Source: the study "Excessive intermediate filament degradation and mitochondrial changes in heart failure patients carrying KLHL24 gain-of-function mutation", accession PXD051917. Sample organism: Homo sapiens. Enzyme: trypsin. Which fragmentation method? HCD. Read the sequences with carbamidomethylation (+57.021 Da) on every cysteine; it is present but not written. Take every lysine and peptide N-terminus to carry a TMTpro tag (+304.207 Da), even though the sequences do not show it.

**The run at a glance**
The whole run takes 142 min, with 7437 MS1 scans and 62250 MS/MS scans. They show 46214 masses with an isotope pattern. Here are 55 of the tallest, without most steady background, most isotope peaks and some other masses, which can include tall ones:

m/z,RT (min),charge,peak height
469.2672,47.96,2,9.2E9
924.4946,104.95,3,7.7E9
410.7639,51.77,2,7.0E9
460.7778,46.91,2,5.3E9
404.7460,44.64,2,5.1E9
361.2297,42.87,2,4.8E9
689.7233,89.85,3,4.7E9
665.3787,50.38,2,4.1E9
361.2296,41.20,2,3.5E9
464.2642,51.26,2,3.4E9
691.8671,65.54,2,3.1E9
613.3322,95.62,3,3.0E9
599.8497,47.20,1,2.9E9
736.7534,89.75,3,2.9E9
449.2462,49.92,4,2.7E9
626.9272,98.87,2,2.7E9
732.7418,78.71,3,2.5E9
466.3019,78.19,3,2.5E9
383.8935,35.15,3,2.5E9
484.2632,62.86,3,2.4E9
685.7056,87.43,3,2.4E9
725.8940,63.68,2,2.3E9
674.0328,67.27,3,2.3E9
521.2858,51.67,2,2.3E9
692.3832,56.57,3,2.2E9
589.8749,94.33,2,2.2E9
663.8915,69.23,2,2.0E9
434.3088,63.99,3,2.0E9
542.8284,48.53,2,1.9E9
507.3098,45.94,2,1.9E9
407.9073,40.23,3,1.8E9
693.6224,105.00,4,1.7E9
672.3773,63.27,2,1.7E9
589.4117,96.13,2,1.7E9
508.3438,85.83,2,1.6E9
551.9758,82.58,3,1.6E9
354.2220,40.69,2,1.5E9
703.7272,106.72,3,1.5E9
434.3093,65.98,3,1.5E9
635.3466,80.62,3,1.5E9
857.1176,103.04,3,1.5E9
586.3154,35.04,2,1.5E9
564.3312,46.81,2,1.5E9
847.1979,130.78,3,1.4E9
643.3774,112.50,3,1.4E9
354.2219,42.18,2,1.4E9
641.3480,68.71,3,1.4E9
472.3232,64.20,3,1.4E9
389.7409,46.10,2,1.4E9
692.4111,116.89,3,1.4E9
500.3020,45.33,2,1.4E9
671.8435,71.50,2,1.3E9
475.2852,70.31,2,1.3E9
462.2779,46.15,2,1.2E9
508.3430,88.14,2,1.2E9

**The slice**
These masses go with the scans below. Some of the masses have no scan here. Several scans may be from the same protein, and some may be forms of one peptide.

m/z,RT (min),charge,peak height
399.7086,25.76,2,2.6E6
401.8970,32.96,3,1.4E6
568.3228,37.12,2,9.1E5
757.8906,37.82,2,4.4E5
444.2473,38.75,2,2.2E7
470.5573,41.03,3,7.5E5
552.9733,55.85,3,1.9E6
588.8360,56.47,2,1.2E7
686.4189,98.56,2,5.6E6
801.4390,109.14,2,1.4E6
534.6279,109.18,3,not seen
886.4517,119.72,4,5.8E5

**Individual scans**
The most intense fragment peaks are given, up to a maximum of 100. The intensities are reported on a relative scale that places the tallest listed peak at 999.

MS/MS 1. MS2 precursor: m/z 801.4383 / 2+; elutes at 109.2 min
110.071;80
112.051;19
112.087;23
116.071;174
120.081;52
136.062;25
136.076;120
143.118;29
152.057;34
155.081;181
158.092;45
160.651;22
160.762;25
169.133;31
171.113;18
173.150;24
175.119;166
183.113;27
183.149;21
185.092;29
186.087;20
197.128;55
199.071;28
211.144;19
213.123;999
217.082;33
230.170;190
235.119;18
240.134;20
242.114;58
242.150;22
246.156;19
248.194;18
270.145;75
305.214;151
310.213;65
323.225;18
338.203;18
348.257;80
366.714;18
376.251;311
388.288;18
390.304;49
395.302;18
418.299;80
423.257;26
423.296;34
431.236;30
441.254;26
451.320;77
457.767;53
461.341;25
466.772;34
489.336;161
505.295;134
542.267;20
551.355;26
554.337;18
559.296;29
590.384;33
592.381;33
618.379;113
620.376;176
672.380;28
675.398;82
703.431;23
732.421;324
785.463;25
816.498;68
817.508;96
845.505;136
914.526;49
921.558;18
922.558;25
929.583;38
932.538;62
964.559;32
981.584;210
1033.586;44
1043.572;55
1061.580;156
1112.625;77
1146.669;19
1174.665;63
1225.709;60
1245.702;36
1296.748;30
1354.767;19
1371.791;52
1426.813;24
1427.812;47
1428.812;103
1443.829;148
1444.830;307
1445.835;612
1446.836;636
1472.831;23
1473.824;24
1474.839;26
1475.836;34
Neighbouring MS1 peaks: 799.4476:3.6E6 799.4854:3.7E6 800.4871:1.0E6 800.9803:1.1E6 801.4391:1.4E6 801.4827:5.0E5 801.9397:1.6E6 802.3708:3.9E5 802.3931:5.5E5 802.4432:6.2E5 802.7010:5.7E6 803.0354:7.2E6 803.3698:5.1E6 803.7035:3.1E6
Peptide: AELGGISELASGPP, probability 99%
Marked peaks: 116.071 (y1); 213.123 (y2); 270.145 (y3); 376.251 (b1); 505.295 (b2); 618.379 (b3); 675.398 (b4); 732.421 (b5); 845.505 (b6); 932.538 (b7); 1061.580 (b8); 1174.665 (b9); 1245.702 (b10); 914.526 (b7-H2O); 1043.572 (b8-H2O); 348.257 (a1); 590.384 (a3); 817.508 (a6); 1033.586 (a8); 1146.669 (a9); 242.114 (int. SGP); 305.214 (whole tag)

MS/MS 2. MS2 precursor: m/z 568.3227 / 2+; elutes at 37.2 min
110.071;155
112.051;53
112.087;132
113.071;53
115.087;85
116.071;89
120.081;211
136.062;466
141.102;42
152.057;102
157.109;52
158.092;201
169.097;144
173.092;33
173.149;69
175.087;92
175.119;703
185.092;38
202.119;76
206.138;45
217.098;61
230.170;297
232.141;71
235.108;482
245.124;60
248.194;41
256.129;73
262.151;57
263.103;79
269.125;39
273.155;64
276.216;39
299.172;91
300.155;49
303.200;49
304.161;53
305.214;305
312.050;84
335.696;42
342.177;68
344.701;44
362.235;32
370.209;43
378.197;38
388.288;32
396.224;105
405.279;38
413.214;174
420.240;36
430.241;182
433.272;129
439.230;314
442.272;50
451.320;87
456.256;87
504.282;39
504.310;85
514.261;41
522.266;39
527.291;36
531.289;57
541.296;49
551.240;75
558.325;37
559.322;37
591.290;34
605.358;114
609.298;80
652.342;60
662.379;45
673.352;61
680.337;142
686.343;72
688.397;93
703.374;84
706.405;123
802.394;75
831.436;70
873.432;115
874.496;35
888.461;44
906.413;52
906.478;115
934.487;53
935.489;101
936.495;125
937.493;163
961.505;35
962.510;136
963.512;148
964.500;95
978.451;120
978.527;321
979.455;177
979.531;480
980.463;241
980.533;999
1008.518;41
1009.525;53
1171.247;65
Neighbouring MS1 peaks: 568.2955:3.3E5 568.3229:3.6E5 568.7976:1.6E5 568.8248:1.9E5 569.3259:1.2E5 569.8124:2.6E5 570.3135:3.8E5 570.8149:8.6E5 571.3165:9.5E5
Peptide: QATTPASR, probability 99%
Marked peaks: 175.119 (y1); 262.151 (y2); 430.241 (y4); 531.289 (y5); 703.374 (y7); 433.272 (b1); 504.310 (b2); 605.358 (b3); 706.405 (b4); 874.496 (b6); 157.109 (y1-H2O); 158.092 (y1-NH3); 245.124 (y2-NH3); 413.214 (y4-NH3); 514.261 (y5-NH3); 686.343 (y7-NH3); 688.397 (b4-H2O); 405.279 (a1); 559.322 (prec-H2O++); 112.087 (imm(R-NH3)); 305.214 (whole tag)
Probable second peptide in the scan: GCSAPPSR, 2+, precursor 568.30. Ions: 456.256 (y4); 522.266 (b2); 527.291 (y5); 609.298 (b3); 680.337 (b4)

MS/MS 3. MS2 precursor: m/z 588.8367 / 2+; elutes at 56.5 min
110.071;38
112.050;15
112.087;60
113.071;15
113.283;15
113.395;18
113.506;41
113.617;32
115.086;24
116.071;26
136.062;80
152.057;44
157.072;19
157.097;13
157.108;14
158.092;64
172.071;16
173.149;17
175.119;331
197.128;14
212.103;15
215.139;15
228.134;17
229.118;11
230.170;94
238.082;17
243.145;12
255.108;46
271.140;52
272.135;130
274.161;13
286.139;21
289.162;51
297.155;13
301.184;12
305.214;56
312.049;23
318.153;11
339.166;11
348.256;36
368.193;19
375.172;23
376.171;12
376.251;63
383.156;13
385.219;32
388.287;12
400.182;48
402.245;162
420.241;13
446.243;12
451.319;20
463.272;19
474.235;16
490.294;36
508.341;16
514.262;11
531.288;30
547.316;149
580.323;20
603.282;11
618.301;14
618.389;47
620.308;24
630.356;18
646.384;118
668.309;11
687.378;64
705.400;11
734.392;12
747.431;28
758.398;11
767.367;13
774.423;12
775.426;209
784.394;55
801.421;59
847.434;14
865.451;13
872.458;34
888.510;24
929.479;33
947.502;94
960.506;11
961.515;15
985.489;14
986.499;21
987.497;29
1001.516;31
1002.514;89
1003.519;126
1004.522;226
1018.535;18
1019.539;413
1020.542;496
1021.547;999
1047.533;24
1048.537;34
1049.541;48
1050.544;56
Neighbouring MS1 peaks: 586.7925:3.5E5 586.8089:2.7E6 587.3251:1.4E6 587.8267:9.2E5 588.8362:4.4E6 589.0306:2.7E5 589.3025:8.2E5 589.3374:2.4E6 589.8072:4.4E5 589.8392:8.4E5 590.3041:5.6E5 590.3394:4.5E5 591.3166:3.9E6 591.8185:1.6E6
Peptide: ANGVEINR, probability 99%
Marked peaks: 175.119 (y1); 289.162 (y2); 402.245 (y3); 531.288 (y4); 630.356 (y5); 687.378 (y6); 801.421 (y7); 376.251 (b1); 490.294 (b2); 547.316 (b3); 646.384 (b4); 775.426 (b5); 888.510 (b6); 157.108 (y1-H2O); 158.092 (y1-NH3); 272.135 (y2-NH3); 385.219 (y3-NH3); 514.262 (y4-NH3); 784.394 (y7-NH3); 758.398 (b5-NH3); 348.256 (a1); 618.389 (a4); 747.431 (a5); 580.323 (prec-NH3++); 271.140 (int. NGV); 286.139 (int. GVE); 400.182 (int. NGVE); 112.087 (imm(R-NH3)); 305.214 (whole tag)

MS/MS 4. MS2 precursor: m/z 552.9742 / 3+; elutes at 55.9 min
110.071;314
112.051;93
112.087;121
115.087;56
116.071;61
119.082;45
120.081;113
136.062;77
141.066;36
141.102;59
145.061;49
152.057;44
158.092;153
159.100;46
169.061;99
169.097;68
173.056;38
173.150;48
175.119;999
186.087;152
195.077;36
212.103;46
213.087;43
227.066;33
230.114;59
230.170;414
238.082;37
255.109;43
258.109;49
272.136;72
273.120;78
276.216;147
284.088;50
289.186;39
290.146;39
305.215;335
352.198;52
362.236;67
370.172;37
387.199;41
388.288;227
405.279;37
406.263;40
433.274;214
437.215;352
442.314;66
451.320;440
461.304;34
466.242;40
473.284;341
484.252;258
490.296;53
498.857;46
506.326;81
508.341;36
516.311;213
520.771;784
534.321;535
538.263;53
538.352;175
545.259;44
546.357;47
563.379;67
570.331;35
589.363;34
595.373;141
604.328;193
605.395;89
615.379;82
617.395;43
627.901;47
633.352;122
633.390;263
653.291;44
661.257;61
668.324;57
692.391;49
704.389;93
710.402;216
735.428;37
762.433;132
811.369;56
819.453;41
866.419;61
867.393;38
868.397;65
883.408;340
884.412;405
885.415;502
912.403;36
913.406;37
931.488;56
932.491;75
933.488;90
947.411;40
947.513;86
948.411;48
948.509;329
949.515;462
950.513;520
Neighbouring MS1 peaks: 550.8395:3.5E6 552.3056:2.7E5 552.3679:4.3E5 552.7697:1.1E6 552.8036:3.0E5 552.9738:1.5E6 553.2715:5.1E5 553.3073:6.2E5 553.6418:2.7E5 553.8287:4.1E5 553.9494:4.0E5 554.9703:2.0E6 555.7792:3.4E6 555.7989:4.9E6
Peptide: GATVEGQN[Deamidated]GSK, probability 90%
Marked peaks: 451.320 (y1); 538.352 (y2); 595.373 (y3); 710.402 (y4); 362.236 (b1); 433.274 (b2); 534.321 (b3); 633.390 (b4); 762.433 (b5); 819.453 (b6); 947.513 (b7); 289.186 (y3-H2O++); 692.391 (y4-H2O); 516.311 (b3-H2O); 615.379 (b4-H2O); 405.279 (a2); 506.326 (a3); 605.395 (a4); 305.215 (whole tag)

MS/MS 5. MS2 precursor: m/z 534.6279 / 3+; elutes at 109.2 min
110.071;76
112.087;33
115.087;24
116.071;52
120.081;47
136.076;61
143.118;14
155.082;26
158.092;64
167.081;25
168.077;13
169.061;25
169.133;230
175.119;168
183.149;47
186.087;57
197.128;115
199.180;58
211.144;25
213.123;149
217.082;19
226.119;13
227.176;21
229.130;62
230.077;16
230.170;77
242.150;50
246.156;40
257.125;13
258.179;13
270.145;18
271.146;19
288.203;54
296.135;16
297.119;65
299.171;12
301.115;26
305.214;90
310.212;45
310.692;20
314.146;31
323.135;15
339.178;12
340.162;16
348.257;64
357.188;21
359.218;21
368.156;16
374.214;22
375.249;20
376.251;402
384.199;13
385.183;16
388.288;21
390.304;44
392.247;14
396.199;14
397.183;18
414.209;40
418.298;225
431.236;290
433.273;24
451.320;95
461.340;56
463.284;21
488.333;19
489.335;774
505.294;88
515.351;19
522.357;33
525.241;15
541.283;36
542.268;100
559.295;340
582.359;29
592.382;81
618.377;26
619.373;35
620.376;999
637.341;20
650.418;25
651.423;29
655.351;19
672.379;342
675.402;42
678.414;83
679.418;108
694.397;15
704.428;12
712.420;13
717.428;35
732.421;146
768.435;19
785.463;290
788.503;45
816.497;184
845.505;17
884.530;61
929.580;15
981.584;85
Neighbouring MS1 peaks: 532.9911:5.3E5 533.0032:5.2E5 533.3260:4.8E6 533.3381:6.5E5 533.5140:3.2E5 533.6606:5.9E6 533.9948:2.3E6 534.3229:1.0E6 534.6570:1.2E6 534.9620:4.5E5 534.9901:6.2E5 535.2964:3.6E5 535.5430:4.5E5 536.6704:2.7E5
The same neutral mass as scan 1, at another charge and at about the same time. Shared peaks include that scan's b2, b3, b4, b5, b6, y1, y2 and y3.
Peptide: AELGGISELASGPP, probability 90%
Marked peaks: 116.071 (y1); 213.123 (y2); 270.145 (y3); 376.251 (b1); 505.294 (b2); 618.377 (b3); 675.402 (b4); 732.421 (b5); 845.505 (b6); 348.257 (a1); 704.428 (a5); 305.214 (whole tag)

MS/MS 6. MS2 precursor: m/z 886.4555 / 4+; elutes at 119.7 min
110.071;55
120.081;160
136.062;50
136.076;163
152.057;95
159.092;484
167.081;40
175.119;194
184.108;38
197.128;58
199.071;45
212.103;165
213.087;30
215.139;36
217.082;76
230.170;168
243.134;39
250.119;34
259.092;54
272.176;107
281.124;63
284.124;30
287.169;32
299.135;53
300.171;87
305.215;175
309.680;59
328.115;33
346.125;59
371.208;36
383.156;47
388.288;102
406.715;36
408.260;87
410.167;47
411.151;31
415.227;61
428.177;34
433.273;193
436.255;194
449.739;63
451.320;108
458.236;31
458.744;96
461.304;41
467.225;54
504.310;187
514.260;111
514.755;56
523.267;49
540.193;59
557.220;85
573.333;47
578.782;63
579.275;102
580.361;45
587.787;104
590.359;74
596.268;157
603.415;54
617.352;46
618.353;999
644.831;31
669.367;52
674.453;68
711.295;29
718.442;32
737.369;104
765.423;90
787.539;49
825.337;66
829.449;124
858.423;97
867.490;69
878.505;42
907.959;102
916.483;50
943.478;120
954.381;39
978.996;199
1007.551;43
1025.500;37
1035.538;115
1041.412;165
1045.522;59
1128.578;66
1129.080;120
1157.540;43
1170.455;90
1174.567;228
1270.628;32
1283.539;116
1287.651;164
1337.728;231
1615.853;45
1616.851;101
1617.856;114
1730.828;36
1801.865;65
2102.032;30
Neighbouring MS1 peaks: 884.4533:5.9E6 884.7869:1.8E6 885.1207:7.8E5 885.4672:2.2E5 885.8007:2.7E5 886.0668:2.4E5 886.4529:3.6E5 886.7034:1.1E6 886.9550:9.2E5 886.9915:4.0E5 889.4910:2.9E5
Peptide: QANPNSEEIWLAAVKLESENDEYER, probability 99%
Marked peaks: 175.119 (y1); 467.225 (y3); 596.268 (y4); 711.295 (y5); 825.337 (y6); 954.381 (y7); 1041.412 (y8); 1170.455 (y9); 1283.539 (y10); 858.423 (y11++); 907.959 (y12++); 943.478 (y13++); 978.996 (y14++); 1035.538 (y15++); 1128.578 (y16++); 433.273 (b1); 504.310 (b2); 618.353 (b3); 829.449 (b5); 916.483 (b6); 1045.522 (b7); 1174.567 (b8); 1287.651 (b9); 1157.540 (b8-NH3); 1270.628 (b9-NH3); 590.359 (a3); 184.108 (int. NP-CO); 199.071 (int. SE-H2O); 212.103 (int. NP); 215.139 (int. EI-CO); 217.082 (int. SE); 243.134 (int. EI); 259.092 (int. EE); 272.176 (int. IW-CO); 281.124 (int. PNS-H2O); 299.135 (int. PNS); 300.171 (int. IW); 328.115 (int. SEE-H2O); 346.125 (int. SEE); 371.208 (int. WLA); 428.177 (int. PNSE); 557.220 (int. PNSEE); 603.415 (int. AVK); 674.453 (int. AAVK); 136.076 (imm(Y)); 159.092 (imm(W)); 305.215 (whole tag); 1129.080 (y16++ isotope)

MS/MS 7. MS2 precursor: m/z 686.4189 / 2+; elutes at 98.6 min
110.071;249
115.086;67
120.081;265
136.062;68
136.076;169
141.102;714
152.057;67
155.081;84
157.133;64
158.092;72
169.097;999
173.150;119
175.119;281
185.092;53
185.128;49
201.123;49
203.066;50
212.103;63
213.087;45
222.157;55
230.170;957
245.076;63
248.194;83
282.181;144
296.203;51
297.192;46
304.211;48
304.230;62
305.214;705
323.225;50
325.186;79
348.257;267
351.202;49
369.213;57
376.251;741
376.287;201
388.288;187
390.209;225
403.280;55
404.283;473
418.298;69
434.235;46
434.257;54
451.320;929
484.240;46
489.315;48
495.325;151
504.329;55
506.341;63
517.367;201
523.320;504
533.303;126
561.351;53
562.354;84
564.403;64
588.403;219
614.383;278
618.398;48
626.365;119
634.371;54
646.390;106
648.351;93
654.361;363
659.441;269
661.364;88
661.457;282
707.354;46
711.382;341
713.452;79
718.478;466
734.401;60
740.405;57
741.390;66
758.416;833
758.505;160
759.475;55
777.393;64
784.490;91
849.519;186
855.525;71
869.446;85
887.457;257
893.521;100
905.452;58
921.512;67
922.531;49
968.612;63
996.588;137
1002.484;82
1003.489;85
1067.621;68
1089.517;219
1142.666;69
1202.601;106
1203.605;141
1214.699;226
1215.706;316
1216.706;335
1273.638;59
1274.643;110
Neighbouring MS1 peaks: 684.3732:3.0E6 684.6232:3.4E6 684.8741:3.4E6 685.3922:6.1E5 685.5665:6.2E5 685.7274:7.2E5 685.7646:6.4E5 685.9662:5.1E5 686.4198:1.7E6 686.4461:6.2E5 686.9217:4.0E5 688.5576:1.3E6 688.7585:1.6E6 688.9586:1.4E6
Peptide: AFMGPLK, probability 99%
Marked peaks: 451.320 (y1); 564.403 (y2); 661.457 (y3); 718.478 (y4); 849.519 (y5); 996.588 (y6); 376.251 (b1); 523.320 (b2); 654.361 (b3); 711.382 (b4); 921.512 (b6); 348.257 (a1); 495.325 (a2); 626.365 (a3); 893.521 (a6); 120.081 (imm(F)); 305.214 (whole tag)

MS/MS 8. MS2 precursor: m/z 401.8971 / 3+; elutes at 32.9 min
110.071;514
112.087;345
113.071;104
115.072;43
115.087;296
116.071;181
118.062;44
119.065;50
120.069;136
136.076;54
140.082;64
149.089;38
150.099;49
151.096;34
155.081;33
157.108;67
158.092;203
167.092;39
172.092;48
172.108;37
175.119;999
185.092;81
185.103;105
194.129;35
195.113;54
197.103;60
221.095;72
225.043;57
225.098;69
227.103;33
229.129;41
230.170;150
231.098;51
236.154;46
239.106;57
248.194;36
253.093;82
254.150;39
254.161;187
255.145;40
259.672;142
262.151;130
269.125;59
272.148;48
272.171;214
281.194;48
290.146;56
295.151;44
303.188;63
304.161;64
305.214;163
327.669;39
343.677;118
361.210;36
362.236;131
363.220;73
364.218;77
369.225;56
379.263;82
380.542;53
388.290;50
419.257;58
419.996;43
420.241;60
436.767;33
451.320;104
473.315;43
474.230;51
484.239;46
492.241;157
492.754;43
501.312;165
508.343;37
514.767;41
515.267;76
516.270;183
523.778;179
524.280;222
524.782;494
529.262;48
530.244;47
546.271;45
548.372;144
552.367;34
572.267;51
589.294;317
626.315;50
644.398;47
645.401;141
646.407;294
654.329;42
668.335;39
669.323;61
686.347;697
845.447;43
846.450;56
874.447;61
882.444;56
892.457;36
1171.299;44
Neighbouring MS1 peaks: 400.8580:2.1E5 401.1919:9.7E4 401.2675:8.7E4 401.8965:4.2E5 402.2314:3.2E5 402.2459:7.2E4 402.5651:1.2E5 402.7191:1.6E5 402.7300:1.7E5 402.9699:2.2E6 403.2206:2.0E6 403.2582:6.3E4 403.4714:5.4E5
Peptide: GRPPSTER, probability 99%
Marked peaks: 175.119 (y1); 304.161 (y2); 492.241 (y4); 589.294 (y5); 295.151 (y5++); 197.103 (y5+++); 686.347 (y6); 343.677 (y6++); 362.236 (b1); 259.672 (b2++); 157.108 (y1-H2O); 158.092 (y1-NH3); 474.230 (y4-H2O); 572.267 (y5-NH3); 668.335 (y6-H2O); 669.323 (y6-NH3); 501.312 (b2-NH3); 112.087 (imm(R-NH3)); 305.214 (whole tag)

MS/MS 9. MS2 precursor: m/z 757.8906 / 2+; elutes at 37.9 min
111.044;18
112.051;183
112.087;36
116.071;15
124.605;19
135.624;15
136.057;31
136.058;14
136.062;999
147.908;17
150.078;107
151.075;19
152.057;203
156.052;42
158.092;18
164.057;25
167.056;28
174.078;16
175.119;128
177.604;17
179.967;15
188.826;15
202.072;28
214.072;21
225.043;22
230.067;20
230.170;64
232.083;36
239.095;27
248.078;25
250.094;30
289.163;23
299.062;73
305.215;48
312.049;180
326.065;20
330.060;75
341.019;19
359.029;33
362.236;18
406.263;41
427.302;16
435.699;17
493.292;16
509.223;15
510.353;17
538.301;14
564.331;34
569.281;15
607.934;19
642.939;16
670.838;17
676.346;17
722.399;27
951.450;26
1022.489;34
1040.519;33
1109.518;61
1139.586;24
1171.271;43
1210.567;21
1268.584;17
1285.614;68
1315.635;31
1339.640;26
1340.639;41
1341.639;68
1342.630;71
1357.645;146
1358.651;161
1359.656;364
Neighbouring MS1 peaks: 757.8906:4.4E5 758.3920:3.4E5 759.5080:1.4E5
Peptide: TSAGTSSSGVSNR, probability 90%
Marked peaks: 175.119 (y1); 289.163 (y2); 951.450 (y10); 1022.489 (y11); 1109.518 (y12); 406.263 (b1); 493.292 (b2); 564.331 (b3); 722.399 (b5); 1040.519 (b9); 1139.586 (b10); 158.092 (y1-NH3); 112.087 (imm(R-NH3)); 305.215 (whole tag)

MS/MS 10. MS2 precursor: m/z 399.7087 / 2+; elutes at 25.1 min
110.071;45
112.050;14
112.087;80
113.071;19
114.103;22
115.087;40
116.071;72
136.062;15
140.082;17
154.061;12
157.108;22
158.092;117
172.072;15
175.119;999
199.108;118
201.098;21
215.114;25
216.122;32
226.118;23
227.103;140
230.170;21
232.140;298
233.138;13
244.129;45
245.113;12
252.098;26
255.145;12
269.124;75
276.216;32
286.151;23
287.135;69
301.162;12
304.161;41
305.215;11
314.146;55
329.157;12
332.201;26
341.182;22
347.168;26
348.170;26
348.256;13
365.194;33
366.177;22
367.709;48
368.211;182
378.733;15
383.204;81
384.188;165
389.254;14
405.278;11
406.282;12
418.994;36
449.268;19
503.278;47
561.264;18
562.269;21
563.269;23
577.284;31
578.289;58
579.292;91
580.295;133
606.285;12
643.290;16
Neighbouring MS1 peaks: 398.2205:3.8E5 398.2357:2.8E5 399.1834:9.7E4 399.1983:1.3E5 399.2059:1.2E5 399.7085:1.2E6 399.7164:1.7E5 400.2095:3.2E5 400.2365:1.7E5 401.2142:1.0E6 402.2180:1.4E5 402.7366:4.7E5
Peptide: no peptide assigned

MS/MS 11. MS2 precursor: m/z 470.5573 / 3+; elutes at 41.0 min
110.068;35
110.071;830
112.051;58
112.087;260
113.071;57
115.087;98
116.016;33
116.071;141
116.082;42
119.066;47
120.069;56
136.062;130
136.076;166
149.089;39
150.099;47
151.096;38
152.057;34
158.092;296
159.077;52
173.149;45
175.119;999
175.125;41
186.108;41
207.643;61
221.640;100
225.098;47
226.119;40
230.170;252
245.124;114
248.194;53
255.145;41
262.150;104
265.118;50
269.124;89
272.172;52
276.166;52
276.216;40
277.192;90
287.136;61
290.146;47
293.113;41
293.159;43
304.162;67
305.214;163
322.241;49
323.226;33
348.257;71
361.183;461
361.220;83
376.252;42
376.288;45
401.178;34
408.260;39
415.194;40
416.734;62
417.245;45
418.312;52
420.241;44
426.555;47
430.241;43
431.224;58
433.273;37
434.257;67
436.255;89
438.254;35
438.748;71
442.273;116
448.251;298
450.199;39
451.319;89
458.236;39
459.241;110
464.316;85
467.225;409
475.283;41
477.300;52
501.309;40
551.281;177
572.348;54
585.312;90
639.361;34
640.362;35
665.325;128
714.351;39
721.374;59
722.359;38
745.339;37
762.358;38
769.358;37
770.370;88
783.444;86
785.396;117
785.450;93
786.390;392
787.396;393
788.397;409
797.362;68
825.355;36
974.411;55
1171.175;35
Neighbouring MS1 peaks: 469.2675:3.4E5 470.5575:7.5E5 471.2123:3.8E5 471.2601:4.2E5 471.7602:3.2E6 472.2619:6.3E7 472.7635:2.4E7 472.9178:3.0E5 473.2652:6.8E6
Peptide: MDNCHSVSR, probability 99%
Marked peaks: 175.119 (y1); 262.150 (y2); 361.220 (y3); 448.251 (y4); 585.312 (y5); 293.159 (y5++); 745.339 (y6); 974.411 (y8); 436.255 (b1); 551.281 (b2); 665.325 (b3); 825.355 (b4); 158.092 (y1-NH3); 245.124 (y2-NH3); 430.241 (y4-H2O); 431.224 (y4-NH3); 408.260 (a1); 797.362 (a4); 110.071 (imm(H)); 112.087 (imm(R-NH3)); 305.214 (whole tag)

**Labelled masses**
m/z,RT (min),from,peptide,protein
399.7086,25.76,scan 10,unknown,-
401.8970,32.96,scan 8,GRPPSTER,KMT2A
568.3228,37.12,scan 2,QATTPASR,KMT2A
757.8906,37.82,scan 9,TSAGTSSSGVSNR,KMT2A
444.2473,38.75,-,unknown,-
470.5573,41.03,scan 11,MDNCHSVSR,KMT2A
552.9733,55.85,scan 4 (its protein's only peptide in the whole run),GATVEGQN[Deamidated]GSK,SHARPIN (rests on one peptide)
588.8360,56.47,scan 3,ANGVEINR,PRPF6
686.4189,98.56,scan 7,AFMGPLK,RPL3
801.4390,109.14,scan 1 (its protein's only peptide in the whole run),AELGGISELASGPP,SLC41A3 (or a close relative) (rests on one peptide)
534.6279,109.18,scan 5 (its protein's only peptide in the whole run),AELGGISELASGPP,SLC41A3 (or a close relative) (rests on one peptide)
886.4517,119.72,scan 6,QANPNSEEIWLAAVKLESENDEYER,PRPF6

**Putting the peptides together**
- Scans 2, 8, 9 and 11: 4 peptides of Histone-lysine N-methyltransferase 2A (KMT2A, Q03164). These scans cover residues 304-311, 722-734, 1285-1292 and 2780-2788 of its 3969 residues.
- Scans 3 and 6: 2 peptides of Pre-mRNA-processing factor 6 (PRPF6, O94906). These scans cover residues 496-503 and 636-660 of its 941 residues.